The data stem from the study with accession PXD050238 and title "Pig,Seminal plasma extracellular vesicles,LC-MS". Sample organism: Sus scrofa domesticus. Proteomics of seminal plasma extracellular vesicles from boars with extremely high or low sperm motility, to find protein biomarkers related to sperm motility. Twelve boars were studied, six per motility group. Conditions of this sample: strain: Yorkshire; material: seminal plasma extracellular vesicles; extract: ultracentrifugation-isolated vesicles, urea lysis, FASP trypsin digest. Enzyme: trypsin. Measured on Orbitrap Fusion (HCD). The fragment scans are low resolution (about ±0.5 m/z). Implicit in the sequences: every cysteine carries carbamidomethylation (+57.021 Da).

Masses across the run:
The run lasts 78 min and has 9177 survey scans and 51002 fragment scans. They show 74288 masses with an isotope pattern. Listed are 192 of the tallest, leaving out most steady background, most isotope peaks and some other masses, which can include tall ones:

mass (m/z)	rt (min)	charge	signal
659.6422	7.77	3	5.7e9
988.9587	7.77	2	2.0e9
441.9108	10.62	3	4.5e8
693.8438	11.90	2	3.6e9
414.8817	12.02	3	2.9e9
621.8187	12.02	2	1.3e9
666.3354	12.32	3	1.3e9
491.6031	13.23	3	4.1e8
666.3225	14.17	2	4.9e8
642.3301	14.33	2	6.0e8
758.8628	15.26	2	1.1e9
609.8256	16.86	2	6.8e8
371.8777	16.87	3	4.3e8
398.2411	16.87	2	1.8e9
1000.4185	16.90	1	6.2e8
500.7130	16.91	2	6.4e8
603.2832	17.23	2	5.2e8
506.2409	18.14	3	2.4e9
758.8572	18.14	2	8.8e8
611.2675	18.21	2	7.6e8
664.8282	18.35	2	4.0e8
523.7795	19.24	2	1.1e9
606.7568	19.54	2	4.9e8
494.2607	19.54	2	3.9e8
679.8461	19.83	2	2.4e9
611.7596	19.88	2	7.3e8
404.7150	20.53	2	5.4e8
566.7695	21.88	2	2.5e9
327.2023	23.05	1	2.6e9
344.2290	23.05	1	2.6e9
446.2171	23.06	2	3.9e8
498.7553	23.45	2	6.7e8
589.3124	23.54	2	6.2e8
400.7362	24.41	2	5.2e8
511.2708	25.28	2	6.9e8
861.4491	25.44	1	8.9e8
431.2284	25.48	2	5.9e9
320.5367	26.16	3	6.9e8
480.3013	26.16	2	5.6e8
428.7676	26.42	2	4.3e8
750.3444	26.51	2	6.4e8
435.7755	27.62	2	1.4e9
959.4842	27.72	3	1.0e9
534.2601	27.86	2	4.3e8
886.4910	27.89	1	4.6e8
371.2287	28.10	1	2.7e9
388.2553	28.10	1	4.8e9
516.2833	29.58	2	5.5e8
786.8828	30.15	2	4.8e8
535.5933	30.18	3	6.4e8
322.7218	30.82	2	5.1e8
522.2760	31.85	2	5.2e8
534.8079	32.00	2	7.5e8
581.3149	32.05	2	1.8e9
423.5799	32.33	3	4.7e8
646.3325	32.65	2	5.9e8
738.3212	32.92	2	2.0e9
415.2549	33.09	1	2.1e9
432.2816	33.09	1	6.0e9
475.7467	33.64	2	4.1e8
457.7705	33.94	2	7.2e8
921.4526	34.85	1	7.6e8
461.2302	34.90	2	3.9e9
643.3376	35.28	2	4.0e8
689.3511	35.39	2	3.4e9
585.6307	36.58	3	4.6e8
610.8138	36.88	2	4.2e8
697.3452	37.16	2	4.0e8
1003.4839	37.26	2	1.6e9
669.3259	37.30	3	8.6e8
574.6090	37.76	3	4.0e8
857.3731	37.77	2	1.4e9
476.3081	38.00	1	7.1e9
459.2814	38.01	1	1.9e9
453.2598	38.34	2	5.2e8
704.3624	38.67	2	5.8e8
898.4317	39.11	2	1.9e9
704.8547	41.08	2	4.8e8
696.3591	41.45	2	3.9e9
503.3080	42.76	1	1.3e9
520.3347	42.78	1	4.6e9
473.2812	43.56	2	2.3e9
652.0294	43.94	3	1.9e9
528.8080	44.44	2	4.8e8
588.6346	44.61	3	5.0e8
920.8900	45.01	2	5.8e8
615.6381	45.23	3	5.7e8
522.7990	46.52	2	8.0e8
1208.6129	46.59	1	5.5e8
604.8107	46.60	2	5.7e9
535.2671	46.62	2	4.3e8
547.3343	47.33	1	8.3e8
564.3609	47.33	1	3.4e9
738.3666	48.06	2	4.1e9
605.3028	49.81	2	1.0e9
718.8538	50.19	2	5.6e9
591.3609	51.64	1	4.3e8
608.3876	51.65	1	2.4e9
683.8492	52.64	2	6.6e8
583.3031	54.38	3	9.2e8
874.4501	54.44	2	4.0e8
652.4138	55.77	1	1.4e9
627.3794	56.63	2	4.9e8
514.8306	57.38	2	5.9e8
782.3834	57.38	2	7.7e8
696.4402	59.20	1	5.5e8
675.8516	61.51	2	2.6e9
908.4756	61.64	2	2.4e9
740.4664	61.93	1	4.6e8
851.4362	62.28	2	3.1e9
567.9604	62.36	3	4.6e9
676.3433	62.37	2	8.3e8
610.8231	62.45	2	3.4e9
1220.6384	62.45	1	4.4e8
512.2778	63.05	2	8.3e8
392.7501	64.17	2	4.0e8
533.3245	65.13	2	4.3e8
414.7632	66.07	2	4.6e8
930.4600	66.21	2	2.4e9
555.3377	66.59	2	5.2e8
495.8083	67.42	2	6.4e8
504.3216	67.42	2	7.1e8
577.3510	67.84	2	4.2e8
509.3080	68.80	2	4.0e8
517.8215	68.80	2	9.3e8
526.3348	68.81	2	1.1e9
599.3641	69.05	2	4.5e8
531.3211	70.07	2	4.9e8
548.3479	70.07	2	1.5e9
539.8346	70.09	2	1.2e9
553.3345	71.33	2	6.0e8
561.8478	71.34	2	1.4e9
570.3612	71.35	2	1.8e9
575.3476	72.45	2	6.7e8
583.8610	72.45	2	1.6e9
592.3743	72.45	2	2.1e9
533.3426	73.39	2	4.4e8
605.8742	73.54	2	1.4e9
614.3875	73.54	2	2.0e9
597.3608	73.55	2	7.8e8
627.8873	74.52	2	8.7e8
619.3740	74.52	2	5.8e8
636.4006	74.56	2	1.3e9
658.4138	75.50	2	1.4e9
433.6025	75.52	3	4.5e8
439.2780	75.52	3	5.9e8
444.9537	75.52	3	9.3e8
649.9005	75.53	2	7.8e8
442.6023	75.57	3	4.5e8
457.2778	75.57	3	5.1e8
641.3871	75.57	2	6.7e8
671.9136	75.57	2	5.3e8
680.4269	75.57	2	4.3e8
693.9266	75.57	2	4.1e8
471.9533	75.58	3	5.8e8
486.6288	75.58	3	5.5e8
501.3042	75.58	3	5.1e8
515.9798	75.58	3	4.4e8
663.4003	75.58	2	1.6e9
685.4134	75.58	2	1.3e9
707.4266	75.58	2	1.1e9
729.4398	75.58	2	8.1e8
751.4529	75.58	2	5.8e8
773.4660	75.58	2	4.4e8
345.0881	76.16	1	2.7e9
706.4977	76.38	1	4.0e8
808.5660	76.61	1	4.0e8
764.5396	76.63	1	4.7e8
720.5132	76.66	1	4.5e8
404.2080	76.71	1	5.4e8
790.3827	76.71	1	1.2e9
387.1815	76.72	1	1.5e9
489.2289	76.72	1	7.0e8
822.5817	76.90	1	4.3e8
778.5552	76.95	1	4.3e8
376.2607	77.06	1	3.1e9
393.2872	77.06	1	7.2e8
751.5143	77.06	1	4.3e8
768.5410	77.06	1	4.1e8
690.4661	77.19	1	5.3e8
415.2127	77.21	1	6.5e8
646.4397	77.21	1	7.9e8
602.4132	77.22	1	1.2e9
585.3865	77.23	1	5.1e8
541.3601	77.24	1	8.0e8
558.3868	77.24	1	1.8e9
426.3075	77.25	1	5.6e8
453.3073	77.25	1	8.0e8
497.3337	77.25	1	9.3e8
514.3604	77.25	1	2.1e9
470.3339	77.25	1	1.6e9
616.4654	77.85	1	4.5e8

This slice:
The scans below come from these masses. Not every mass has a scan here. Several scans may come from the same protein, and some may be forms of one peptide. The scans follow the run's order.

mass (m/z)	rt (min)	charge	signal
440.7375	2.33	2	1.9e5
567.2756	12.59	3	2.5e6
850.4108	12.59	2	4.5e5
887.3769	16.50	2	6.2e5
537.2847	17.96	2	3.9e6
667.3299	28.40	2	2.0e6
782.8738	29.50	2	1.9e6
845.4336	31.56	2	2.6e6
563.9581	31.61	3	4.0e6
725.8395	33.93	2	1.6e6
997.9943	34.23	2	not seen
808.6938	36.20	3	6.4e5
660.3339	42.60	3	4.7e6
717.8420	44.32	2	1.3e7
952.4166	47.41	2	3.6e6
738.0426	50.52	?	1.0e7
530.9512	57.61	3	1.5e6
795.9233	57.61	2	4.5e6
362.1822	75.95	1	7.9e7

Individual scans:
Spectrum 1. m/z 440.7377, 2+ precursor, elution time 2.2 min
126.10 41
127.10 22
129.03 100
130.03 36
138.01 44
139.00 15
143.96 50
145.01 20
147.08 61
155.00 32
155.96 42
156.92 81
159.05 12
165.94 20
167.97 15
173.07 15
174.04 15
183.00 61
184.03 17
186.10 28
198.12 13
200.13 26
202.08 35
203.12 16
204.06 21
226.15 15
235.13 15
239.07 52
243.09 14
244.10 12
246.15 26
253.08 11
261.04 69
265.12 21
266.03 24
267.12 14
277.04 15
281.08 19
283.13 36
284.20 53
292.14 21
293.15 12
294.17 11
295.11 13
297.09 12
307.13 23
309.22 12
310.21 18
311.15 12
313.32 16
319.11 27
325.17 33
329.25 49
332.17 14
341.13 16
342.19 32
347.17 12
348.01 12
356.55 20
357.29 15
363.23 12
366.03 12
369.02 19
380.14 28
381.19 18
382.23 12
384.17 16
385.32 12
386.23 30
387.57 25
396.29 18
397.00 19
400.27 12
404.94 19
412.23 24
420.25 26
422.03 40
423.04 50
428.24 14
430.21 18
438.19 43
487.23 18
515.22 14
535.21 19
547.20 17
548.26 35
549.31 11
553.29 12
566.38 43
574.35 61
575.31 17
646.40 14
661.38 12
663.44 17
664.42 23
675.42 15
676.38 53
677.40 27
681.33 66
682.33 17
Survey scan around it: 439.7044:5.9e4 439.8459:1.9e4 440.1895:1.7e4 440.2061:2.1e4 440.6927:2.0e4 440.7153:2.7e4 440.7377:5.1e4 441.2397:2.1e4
Best match: unidentified

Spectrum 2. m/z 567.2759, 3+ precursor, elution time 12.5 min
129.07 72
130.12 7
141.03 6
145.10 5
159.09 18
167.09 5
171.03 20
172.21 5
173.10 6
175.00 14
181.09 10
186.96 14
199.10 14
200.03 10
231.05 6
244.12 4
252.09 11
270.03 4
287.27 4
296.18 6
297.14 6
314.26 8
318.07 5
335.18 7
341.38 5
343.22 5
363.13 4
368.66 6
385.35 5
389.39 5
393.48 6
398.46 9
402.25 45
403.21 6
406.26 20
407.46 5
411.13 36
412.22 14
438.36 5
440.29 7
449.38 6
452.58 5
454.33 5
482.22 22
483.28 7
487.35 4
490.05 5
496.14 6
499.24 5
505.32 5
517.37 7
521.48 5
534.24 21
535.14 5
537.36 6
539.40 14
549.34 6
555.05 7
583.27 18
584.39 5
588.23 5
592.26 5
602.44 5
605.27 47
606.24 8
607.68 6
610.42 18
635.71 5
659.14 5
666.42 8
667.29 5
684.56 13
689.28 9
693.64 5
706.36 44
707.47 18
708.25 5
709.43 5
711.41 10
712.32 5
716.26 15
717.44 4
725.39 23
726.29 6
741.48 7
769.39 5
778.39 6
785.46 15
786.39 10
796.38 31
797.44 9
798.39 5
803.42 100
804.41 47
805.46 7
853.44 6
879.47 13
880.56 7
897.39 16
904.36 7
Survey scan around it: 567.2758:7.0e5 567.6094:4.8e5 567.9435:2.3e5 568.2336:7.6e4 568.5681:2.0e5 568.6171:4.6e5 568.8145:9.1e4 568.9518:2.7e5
Best match: DAKPPTDATPTAQACR - 0.99
Protein: P2Y purinoceptor 2 (P2RY2, Q5YA25)
Peak identities:
a2	159.09
y1	175.00
b2	186.96
y2	335.18
y7^2	402.25
y3	406.26
y4	534.24
y4 iso1	535.14
b11-H2O^2	539.40
b6-H2O	592.26
y5	605.27
y5 iso1	606.24
b6	610.42
y13-H2O^2	684.56
y6-NH3	689.28
y6	706.36
y6 iso1	707.47
b7	725.39
b7 iso1	726.29
y7-H2O	785.46
b8	796.38
b8 iso1	797.44
y7	803.42
y7 iso1	804.41
b9-H2O	879.47
b9-H2O iso1	880.56
b9	897.39
y8	904.36

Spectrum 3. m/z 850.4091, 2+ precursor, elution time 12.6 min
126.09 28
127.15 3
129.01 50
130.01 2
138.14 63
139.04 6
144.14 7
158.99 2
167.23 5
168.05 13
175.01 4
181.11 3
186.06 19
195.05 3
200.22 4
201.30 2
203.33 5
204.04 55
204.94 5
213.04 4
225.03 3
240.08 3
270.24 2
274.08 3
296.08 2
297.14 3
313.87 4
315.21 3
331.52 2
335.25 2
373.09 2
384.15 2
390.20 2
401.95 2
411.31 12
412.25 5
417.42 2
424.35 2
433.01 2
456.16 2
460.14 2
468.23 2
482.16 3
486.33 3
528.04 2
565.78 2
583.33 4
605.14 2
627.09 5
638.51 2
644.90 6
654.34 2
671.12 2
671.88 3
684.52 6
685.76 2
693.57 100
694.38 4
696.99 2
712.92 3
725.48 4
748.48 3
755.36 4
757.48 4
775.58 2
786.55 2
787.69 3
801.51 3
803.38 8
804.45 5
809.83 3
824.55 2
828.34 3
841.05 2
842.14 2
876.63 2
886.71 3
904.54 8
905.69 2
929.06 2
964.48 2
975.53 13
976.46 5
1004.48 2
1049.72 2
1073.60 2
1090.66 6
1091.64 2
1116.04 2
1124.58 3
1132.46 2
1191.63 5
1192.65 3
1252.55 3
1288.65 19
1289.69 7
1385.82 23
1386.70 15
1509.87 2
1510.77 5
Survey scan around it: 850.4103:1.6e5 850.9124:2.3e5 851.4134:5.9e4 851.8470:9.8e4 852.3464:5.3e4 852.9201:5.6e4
The same neutral mass as scan 2, at another charge and at about the same time. The peaks in common include scan 2's b7, y2, y7 and y8.
Best match: DAKPPTDATPTAQACR - 0.99
Protein: P2Y purinoceptor 2 (P2RY2, Q5YA25)
Peak identities:
b3-H2O	297.14
b3	315.21
y2	335.25
b4	412.25
y12^2	644.90
y13^2	693.57
b7	725.48
y14^2	757.48
y7	803.38
y7 iso1	804.45
y8	904.54
y8 iso1	905.69
y9	975.53
y10-NH3	1073.60
y10	1090.66
y10 iso1	1091.64
y11	1191.63
y11 iso1	1192.65
y12	1288.65
y12 iso1	1289.69
y13	1385.82
y13 iso1	1386.70

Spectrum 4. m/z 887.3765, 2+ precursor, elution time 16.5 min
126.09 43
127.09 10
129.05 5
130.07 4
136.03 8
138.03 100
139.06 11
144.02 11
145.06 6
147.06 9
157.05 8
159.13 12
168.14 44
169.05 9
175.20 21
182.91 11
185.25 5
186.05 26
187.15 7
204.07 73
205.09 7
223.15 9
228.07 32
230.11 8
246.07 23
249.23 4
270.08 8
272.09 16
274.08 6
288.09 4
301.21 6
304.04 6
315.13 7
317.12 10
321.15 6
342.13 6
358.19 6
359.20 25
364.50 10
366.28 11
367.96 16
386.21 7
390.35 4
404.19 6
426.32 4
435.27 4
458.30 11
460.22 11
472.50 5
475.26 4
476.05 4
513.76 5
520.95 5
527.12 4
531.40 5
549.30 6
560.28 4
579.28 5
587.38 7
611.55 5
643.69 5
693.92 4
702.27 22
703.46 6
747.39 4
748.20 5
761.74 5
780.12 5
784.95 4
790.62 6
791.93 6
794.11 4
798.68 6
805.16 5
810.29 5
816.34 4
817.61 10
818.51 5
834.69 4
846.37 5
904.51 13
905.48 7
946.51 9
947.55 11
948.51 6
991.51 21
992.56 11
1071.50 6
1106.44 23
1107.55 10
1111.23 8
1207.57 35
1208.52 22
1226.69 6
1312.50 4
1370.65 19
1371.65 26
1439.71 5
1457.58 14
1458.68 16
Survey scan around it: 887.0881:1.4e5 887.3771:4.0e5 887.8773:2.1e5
Best match: SSAASYTDSSDDEVSPR - 0.99
Protein: Adenosylhomocysteinase (AHCYL1, A0A4X1TEF2)
Peak identities:
immonium Y	136.03
a2	147.06
b2-H2O or y1-H2O	157.05
y1 or b2	175.20
b3-H2O	228.07
b3	246.07
y2	272.09
b4	317.12
y3-NH3	342.13
y3	359.20
b5-H2O	386.21
b5	404.19
y4	458.30
b6-H2O	549.30
y5	587.38
y6	702.27
y6 iso1	703.46
y7	817.61
y7 iso1	818.51
y8	904.51
y8 iso1	905.48
y9	991.51
y9 iso1	992.56
y10	1106.44
y10 iso1	1107.55
y11	1207.57
y11 iso1	1208.52
y12	1370.65
y13-H2O	1439.71
y13	1457.58
y13 iso1	1458.68

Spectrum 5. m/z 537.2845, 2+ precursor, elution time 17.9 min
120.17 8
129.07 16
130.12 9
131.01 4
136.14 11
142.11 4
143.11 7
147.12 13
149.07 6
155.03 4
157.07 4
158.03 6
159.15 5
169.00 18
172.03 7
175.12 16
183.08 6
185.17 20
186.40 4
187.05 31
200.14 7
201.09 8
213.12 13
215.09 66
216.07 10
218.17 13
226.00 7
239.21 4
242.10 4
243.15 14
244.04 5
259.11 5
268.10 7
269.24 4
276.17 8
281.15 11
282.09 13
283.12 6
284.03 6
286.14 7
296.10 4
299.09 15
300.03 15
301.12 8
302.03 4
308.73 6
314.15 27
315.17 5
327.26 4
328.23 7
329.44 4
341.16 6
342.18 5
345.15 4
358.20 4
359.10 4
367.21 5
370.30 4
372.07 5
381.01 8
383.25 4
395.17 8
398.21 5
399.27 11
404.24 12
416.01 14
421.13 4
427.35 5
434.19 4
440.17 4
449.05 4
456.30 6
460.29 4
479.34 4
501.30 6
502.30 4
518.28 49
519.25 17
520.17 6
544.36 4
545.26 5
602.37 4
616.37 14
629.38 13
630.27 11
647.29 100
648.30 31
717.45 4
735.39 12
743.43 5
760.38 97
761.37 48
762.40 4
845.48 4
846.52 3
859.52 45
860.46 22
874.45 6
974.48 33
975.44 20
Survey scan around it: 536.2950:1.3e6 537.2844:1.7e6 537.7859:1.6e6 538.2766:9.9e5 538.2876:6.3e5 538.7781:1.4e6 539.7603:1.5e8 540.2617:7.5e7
Best match: VDVLENQTR - 0.99
Protein: a variant or close relative of Glutathione S-transferase (A0A4X1TDH8)
Peak identities:
y1-H2O	157.07
y1-NH3	158.03
y1	175.12
a2	187.05
b2	215.09
y2-NH3	259.11
y2	276.17
a3	286.14
b3-H2O	296.10
b3	314.15
a4	399.27
y3	404.24
b4	427.35
y4	518.28
y4 iso1	519.25
y5-H2O	629.38
y5	647.29
y5 iso1	648.30
y6	760.38
y6 iso1	761.37
y7	859.52
y7 iso1	860.46
y8	974.48
y8 iso1	975.44

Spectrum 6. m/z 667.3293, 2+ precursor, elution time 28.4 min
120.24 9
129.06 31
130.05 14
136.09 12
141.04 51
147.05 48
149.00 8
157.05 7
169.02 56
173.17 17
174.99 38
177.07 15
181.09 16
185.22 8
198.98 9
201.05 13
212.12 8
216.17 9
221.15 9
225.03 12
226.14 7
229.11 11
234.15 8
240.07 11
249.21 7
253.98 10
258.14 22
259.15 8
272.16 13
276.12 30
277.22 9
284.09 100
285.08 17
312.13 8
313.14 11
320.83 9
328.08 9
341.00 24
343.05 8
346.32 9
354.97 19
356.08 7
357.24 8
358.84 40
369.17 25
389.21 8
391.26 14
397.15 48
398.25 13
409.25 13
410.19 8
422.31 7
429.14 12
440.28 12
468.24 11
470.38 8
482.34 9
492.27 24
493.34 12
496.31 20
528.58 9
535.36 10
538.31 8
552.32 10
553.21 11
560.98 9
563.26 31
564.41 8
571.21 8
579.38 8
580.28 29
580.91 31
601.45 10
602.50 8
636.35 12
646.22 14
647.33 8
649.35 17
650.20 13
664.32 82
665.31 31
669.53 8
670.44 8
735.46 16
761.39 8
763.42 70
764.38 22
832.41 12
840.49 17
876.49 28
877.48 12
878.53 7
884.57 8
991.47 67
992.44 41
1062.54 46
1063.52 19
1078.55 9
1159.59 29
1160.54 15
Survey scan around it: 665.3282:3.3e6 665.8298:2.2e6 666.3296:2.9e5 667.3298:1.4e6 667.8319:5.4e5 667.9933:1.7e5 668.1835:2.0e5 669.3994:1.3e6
Best match: SSPADLVTATDEK - 0.99
Protein: Inositol monophosphatase 1 (IMPA1, O77591)
Peak identities:
y1-H2O	129.06
a2 or y1	147.05
b2-H2O	157.05
b2	174.99
y2-H2O	258.14
b3	272.16
y2	276.12
b4	343.05
y3	391.26
y4	492.27
y9^2	496.31
b6-H2O	553.21
y5	563.26
y5 iso1	564.41
b6	571.21
y11^2	580.28
y6	664.32
y6 iso1	665.31
b7	670.44
y7	763.42
y7 iso1	764.38
y8	876.49
y8 iso1	877.48
y9	991.47
y9 iso1	992.44
y10	1062.54
y10 iso1	1063.52
y11	1159.59
y11 iso1	1160.54

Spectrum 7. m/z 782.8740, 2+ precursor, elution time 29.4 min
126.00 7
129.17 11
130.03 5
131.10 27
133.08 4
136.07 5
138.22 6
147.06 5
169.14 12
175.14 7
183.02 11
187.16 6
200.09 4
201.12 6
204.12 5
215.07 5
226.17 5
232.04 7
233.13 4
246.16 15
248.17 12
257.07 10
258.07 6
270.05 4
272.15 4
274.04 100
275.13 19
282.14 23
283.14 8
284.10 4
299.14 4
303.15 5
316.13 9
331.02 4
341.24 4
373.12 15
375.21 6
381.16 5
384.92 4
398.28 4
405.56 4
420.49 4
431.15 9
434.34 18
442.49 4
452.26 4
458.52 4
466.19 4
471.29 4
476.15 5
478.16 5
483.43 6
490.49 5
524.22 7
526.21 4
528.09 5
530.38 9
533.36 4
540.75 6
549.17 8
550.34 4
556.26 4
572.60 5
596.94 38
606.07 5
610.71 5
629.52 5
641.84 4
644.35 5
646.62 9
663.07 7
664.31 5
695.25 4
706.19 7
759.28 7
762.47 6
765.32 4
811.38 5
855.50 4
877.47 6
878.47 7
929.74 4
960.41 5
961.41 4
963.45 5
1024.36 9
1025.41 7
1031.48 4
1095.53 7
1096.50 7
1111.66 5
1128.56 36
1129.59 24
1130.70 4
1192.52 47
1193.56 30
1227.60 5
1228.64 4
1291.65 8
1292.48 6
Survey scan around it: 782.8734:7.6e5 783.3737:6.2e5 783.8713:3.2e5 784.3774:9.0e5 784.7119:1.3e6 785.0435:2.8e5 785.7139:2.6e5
Best match: LCVPAM[+15.9949]N[+0.9840]VNDSVTK - 0.75; else LCVPAM[+15.9949]NVN[+0.9840]DSVTK - 0.20
Too few site-determining ions to place the modification firmly.
Protein: Adenosylhomocysteinase (AHCYL1, A0A4X1TEF2)
Peak identities, assuming the first:
y1-H2O	129.17
y1	147.06
a2	246.16
y2	248.17
b2-NH3	257.07
b2	274.04
b3	373.12
y4	434.34
b4-H2O	452.26
y5	549.17
y11^2	596.94
y12^2	646.62
y7	762.47
y8	877.47
y9	1024.36
y9 iso1	1025.41
y10	1095.53
y11	1192.52
y11 iso1	1193.56
y12	1291.65
y12 iso1	1292.48

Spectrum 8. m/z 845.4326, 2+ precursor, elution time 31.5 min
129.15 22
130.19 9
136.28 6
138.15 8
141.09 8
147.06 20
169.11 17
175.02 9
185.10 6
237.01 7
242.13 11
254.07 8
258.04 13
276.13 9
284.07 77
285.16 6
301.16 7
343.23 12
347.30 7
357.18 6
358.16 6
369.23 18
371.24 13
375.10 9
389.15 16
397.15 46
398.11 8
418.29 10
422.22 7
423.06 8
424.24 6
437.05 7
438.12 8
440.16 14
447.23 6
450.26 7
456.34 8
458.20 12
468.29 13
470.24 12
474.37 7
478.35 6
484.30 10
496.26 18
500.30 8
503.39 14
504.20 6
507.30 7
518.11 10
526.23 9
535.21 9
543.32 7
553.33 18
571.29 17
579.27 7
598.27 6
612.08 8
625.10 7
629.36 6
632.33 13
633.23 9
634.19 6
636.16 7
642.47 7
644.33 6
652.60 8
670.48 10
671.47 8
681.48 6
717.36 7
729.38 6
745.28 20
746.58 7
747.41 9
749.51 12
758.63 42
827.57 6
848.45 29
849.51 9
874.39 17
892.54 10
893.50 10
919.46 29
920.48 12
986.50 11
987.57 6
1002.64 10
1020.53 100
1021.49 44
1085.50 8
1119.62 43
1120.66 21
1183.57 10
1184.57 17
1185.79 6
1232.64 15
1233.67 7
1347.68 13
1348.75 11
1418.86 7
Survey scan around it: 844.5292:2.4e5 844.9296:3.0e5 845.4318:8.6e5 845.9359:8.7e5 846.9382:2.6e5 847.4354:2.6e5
Compared with scan 6, this peptide measures about 356.21 Da heavier. The peaks in common include that scan's b2, b4, b6, b7 and y2. Moved by the same mass: scan 6's y3 to 747.41 (y6 here), y4 to 848.45 (y7 here), y5 to 919.46 (y8 here), y6 to 1020.53 (y9 here), y7 to 1119.62 (y10 here).
Best match: SSPADLVTATDEKVEK - 0.99
Protein: Inositol monophosphatase 1 (IMPA1, O77591)
Peak identities:
y1-H2O	129.15
a2 or y1	147.06
b2	175.02
b3-H2O	254.07
y2	276.13
b4	343.23
y3-H2O	357.18
y3	375.10
b5-H2O	440.16
b5	458.20
y4	503.39
y4 iso1	504.20
a6	543.32
b6-H2O	553.33
b6	571.29
y5	632.33
a7	642.47
b7	670.48
y6-H2O	729.38
y6	747.41
y14^2	758.63
y7	848.45
y7 iso1	849.51
y8	919.46
y8 iso1	920.48
y9	1020.53
y9 iso1	1021.49
y10	1119.62
y10 iso1	1120.66
y11	1232.64
y11 iso1	1233.67
y12	1347.68
y12 iso1	1348.75
y13	1418.86

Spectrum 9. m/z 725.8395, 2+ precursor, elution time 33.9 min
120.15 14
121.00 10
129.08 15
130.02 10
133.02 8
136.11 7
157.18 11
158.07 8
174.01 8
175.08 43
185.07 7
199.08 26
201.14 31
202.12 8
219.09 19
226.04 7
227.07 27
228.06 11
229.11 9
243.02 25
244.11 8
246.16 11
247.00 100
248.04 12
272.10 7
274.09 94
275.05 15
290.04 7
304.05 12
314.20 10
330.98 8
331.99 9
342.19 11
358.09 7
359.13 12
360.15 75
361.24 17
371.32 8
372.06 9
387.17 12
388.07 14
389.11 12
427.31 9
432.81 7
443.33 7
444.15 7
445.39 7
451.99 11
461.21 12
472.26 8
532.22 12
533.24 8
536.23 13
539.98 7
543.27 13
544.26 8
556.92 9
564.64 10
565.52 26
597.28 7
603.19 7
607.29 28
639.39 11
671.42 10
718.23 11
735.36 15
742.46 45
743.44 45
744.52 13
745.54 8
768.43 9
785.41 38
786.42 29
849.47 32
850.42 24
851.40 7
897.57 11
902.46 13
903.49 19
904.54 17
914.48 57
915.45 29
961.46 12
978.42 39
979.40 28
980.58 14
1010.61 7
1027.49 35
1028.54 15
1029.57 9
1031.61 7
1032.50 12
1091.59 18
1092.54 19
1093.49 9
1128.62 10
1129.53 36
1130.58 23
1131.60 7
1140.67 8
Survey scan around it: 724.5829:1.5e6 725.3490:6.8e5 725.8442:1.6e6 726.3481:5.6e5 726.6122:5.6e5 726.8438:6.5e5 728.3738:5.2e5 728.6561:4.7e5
Best match: MDILENQAM[+15.9949]DVR - 0.99
Protein: Glutathione S-transferase (A0A4X1TDH8)
Peak identities:
y1-H2O	157.18
y1	175.08
a2	219.09
b2	247.00
y2	274.09
b3-H2O	342.19
b3	360.15
b3 iso1	361.24
y4	536.23
y5	607.29
y6	735.36
y7	849.47
y8	978.42
y8 iso1	979.40
y9	1091.59

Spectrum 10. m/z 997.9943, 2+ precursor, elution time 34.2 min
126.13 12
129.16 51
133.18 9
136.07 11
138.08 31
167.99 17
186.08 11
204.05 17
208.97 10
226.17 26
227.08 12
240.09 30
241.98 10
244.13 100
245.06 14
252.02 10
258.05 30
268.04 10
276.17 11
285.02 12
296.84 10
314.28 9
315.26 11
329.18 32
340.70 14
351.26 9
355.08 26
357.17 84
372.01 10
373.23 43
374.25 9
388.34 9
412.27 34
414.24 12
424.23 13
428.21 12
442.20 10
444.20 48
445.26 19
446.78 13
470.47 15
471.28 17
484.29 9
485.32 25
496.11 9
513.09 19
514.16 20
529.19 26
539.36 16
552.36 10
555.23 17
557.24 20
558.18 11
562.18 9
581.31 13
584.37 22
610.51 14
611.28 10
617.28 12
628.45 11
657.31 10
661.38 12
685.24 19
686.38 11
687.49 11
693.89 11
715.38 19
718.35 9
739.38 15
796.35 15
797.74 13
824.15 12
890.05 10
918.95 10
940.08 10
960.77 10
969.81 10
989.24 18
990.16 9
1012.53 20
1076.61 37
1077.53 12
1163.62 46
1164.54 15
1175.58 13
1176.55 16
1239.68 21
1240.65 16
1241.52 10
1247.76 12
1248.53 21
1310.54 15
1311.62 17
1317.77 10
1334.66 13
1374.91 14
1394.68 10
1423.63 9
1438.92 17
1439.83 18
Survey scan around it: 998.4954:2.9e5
Best match: DKEAIQAYSESLM[+15.9949]TPAPK - 0.99
Protein: Scavenger receptor class B member 1 (SCARB1, Q8SQC1)
Peak identities:
y1-H2O	129.16
immonium Y	136.07
b2-H2O or y2-H2O	226.17
y2 or b2	244.13
y3	315.26
b3-H2O	355.08
b3	373.23
b3 iso1	374.25
y4	412.27
b4	444.20
b4 iso1	445.26
a5	529.19
b5-H2O	539.36
b5	557.24
a6	657.31
b6	685.24
b7-NH3	739.38
y10	1076.61
y10 iso1	1077.53
y11	1239.68
y11 iso1	1240.65
y12	1310.54

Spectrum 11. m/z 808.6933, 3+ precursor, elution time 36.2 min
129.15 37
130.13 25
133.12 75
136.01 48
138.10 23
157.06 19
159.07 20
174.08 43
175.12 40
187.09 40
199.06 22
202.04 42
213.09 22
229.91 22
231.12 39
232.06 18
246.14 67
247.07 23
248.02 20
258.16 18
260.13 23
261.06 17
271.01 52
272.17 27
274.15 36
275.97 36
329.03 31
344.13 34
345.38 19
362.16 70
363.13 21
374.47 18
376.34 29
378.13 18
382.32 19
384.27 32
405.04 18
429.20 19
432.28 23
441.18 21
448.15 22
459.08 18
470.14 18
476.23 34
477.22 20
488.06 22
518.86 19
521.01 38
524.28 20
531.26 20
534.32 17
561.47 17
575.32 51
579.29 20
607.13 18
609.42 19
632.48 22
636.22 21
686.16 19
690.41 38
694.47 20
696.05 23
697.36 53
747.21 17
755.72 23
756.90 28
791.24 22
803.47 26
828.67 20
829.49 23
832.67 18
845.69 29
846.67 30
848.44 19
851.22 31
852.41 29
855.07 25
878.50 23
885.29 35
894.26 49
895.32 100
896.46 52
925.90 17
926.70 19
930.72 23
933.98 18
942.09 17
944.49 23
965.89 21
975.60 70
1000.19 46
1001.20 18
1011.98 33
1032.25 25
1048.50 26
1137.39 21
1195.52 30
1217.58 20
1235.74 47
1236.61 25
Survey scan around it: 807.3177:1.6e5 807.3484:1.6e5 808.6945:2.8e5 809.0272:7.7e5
Best match: NSCIVCNM[+15.9949]GHSN[+0.9840]TEIDVTSLR - 0.70; else NSCIVCN[+0.9840]M[+15.9949]GHSNTEIDVTSLR - 0.20
Too few site-determining ions to place the modification firmly.
Protein: Adenosylhomocysteinase (AHCYL1, A0A4X1TEF2)
Peak identities, assuming the first:
a2	174.08
y1	175.12
b2	202.04
b3-H2O	344.13
b3	362.16
b3 iso1	363.13
y4	476.23
y5	575.32
y6	690.41
y7	803.47
b7	848.44
y17^2	975.60
y18^2	1032.25
y11	1235.74
y11 iso1	1236.61

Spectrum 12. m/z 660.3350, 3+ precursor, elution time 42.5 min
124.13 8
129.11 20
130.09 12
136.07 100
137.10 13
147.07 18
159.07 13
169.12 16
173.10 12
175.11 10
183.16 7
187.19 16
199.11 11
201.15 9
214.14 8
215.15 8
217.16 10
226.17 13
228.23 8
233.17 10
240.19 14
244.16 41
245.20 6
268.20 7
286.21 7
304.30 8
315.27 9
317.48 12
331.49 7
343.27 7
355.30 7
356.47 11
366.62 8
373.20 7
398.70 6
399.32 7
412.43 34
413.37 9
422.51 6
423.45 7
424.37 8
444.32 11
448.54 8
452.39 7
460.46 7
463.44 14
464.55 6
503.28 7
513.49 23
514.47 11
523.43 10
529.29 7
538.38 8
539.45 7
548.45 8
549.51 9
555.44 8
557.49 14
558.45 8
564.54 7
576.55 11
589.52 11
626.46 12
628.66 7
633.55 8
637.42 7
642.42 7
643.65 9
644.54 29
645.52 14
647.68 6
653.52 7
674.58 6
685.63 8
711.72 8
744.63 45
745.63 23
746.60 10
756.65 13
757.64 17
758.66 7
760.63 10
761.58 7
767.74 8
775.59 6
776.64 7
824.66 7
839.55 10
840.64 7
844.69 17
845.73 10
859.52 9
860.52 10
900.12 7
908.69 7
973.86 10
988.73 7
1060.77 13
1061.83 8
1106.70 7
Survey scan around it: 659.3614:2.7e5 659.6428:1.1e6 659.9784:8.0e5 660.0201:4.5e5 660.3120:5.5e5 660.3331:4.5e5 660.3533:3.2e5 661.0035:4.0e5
Against scan 10, this peptide measures about 15.99 Da lighter. The peaks in common include scan 10's b3, b4, b5, b6, y3 and y4. Moved by the same mass: that scan's y10 to 1060.77.
Best match: DKEAIQAYSESLMTPAPK - 0.99
Protein: Scavenger receptor class B member 1 (SCARB1, Q8SQC1)
Peak identities:
immonium Y	136.07
y2 or b2	244.16
y3	315.27
b3-H2O	355.30
b3	373.20
y4	412.43
y4 iso1	413.37
b4	444.32
b8^2	460.46
y5	513.49
y5 iso1	514.47
b5	557.49
y6	644.54
y6 iso1	645.52
b6	685.63
b7	756.65
y7	757.64
y7 iso1	758.66
y8	844.69
y8 iso1	845.73
y9	973.86
b9-H2O	988.73
y10	1060.77
y10 iso1	1061.83

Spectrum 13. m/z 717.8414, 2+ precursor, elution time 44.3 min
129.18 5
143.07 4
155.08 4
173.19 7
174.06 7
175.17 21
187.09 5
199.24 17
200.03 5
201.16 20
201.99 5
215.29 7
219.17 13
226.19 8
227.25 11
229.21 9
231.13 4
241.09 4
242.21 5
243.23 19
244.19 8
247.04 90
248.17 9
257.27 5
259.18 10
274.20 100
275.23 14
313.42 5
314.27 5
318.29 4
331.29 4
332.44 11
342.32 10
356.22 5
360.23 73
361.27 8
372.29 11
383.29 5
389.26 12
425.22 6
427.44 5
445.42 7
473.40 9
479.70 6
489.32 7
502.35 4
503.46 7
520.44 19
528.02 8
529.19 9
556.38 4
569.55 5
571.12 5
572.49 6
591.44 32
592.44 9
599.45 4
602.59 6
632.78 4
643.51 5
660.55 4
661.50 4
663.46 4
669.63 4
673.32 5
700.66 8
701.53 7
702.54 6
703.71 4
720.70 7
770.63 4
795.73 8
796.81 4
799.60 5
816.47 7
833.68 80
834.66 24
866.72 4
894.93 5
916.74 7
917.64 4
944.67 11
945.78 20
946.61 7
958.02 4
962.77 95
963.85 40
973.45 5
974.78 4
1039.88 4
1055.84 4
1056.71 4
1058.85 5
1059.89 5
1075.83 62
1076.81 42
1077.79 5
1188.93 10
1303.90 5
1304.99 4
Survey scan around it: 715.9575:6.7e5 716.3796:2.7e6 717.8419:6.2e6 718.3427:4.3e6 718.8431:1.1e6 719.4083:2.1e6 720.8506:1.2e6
Relative to scan 9, the neutral mass is about 16.00 Da lighter. Shared peaks include scan 9's b2, b3, y1 and y2. Moved by the same mass: scan 9's y4 to 520.44, y5 to 591.44, y7 to 833.68, y8 to 962.77, y9 to 1075.83.
Best match: MDILENQAMDVR - 0.99
Protein: Glutathione S-transferase (A0A4X1TDH8)
Peak identities:
y1	175.17
a2	219.17
b2-H2O	229.21
b2	247.04
y2-NH3	257.27
y2	274.20
a3	332.44
b3-H2O	342.32
b3	360.23
b3 iso1	361.27
y3-NH3	372.29
y3	389.26
a4	445.42
b4	473.40
y4-H2O	502.35
y4-NH3	503.46
y4	520.44
y5	591.44
y5 iso1	592.44
b5	602.59
y7	833.68
y7 iso1	834.66
y8-H2O	944.67
y8	962.77
y8 iso1	963.85
y9	1075.83
y9 iso1	1076.81
y10	1188.93
y11	1303.90
y11 iso1	1304.99

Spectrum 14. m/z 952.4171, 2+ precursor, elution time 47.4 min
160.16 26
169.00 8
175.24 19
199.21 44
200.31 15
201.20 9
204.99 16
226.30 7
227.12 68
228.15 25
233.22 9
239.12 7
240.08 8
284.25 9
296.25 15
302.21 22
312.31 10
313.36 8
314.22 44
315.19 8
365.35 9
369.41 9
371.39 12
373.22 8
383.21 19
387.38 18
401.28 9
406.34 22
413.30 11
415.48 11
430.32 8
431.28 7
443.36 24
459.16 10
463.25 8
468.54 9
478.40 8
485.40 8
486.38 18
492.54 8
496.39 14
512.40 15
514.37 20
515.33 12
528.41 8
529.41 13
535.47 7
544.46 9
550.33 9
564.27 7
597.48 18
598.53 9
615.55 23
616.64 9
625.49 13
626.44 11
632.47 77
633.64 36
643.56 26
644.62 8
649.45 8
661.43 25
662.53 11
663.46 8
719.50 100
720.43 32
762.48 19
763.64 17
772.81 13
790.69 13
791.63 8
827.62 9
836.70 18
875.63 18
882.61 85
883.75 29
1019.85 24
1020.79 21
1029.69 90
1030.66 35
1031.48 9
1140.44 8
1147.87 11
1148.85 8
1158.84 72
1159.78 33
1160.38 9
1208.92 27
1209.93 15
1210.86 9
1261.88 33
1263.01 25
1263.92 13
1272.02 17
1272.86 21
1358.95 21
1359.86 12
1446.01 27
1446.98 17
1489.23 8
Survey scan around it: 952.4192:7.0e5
Best match: MTPESSLEFYSPEACR - 0.99
Protein: Scavenger receptor class B member 1 (SCARB1, Q8SQC1)
Peak identities:
y1	175.24
b2	233.22
b3-H2O	312.31
y3	406.34
b5-H2O	528.41
y4	535.47
b6-H2O or y5-NH3	615.55
y5	632.47
y5 iso1	633.64
y6	719.50
y6 iso1	720.43
y14^2	836.70
b8	875.63
y7	882.61
y7 iso1	883.75
y8	1029.69
y8 iso1	1030.66
y9	1158.84
y9 iso1	1159.78
b11	1272.86
y11	1358.95
y11 iso1	1359.86

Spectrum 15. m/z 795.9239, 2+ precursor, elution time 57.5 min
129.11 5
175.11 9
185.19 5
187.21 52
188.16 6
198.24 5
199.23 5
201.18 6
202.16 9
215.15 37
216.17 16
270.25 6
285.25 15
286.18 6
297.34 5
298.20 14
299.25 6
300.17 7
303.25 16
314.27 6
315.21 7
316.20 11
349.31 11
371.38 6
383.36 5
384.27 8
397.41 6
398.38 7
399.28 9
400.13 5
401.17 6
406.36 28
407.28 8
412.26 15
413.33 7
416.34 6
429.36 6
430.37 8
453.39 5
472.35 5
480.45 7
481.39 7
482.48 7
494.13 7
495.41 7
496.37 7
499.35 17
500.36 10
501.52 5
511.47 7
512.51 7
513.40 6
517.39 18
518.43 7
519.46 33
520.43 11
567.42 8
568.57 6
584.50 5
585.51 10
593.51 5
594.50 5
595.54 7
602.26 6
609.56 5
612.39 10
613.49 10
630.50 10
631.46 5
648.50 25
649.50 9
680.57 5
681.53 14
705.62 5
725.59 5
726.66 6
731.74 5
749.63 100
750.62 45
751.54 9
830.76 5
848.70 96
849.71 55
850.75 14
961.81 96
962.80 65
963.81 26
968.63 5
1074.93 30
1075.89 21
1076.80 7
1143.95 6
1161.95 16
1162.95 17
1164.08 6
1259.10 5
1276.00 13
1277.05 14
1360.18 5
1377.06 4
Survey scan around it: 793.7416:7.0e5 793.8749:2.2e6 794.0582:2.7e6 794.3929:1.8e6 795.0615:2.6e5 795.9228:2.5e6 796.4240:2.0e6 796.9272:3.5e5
Best match: DVTNSLLVTELGSSR - 0.99
Protein: Inositol monophosphatase 1 (IMPA1, O77591)
Peak identities:
y1	175.11
a2	187.21
b2	215.15
b3-H2O	298.20
b3	316.20
y3	349.31
y4	406.36
y4 iso1	407.28
b4-H2O	412.26
b4	430.37
b5-H2O	499.35
b5	517.39
b5 iso1	518.43
y5	519.46
y5 iso1	520.43
b6-H2O	612.39
b6	630.50
y6	648.50
y6 iso1	649.50
b7-H2O	725.59
b7-NH3	726.66
y7	749.63
y7 iso1	750.62
y8-H2O	830.76
y8	848.70
y8 iso1	849.71
y9	961.81
y9 iso1	962.80
y10	1074.93
y10 iso1	1075.89
y11-H2O	1143.95
y11	1161.95
y12	1276.00
y13	1377.06

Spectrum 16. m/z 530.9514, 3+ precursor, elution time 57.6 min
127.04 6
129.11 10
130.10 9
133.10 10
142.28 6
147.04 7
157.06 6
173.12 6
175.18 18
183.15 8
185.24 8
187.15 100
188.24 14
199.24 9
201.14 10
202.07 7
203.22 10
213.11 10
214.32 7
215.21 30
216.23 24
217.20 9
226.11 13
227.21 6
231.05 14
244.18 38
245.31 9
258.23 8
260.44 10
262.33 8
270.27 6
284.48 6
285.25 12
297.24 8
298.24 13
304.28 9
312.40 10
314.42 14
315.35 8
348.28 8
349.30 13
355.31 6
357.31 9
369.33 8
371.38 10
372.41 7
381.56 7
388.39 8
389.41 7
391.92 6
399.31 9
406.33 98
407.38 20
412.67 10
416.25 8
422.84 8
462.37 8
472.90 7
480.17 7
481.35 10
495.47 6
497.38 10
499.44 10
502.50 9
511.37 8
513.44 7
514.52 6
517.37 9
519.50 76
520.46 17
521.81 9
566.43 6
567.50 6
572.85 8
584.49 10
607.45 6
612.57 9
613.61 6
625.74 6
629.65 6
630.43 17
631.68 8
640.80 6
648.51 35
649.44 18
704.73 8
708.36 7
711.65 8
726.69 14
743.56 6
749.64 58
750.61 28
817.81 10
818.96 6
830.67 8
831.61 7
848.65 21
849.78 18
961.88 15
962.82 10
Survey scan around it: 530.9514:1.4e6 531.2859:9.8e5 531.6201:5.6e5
The same neutral mass as scan 15, in a different charge state and at about the same time. The peaks in common include that scan's b5, y1, y3, y4, y5, y6, y7 and y8.
Best match: DVTNSLLVTELGSSR - 0.99
Protein: Inositol monophosphatase 1 (IMPA1, O77591)
Peak identities:
y1	175.18
a2	187.15
b2	215.21
y5^2	260.44
y2	262.33
b3-H2O	298.24
y3	349.30
y4	406.33
y4 iso1	407.38
y9^2	481.35
b5-H2O	499.44
b5	517.37
y5	519.50
y5 iso1	520.46
b6 or y6-H2O	630.43
y6	648.51
y6 iso1	649.44
b7	743.56
y7	749.64
y7 iso1	750.61
y8	848.65

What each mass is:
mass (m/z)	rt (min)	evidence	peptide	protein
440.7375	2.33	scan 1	unknown	-
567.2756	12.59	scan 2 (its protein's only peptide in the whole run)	DAKPPTDATPTAQACR	P2RY2 (rests on one peptide)
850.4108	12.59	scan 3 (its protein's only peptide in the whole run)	DAKPPTDATPTAQACR	P2RY2 (rests on one peptide)
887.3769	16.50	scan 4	SSAASYTDSSDDEVSPR	AHCYL1
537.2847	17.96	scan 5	VDVLENQTR	a variant or close relative of Glutathione S-transferase (A0A4X1TDH8)
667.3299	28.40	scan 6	SSPADLVTATDEK	IMPA1
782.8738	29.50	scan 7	LCVPAM[+15.9949]N[+0.9840]VNDSVTK (site uncertain)	AHCYL1
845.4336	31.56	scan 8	SSPADLVTATDEKVEK	IMPA1
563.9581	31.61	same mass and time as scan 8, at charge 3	SSPADLVTATDEKVEK	IMPA1
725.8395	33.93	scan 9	MDILENQAM[+15.9949]DVR	Glutathione S-transferase (A0A4X1TDH8)
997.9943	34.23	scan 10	DKEAIQAYSESLM[+15.9949]TPAPK	SCARB1
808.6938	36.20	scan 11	NSCIVCNM[+15.9949]GHSN[+0.9840]TEIDVTSLR (site uncertain)	AHCYL1
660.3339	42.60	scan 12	DKEAIQAYSESLMTPAPK	SCARB1
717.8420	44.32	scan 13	MDILENQAMDVR	Glutathione S-transferase (A0A4X1TDH8)
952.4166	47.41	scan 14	MTPESSLEFYSPEACR	SCARB1
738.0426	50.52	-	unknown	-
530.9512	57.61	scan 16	DVTNSLLVTELGSSR	IMPA1
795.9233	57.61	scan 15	DVTNSLLVTELGSSR	IMPA1
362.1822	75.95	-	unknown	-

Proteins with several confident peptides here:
- Scans 4, 7 and 11: 3 peptides of Adenosylhomocysteinase (AHCYL1, A0A4X1TEF2). These scans cover residues 76-92, 271-284 and 390-410 of its 530 residues.
- Scans 5, 9 and 13: 2 peptides of Glutathione S-transferase (A0A4X1TDH8) or of its close relatives.
- Scans 6, 8, 15 and 16: 3 peptides of Inositol monophosphatase 1 (IMPA1, O77591). These scans cover residues 37-52 and 153-167 of its 277 residues.
- Scans 10, 12 and 14: 2 peptides of Scavenger receptor class B member 1 (SCARB1, Q8SQC1). These scans cover residues 266-281 and 483-500 of its 509 residues.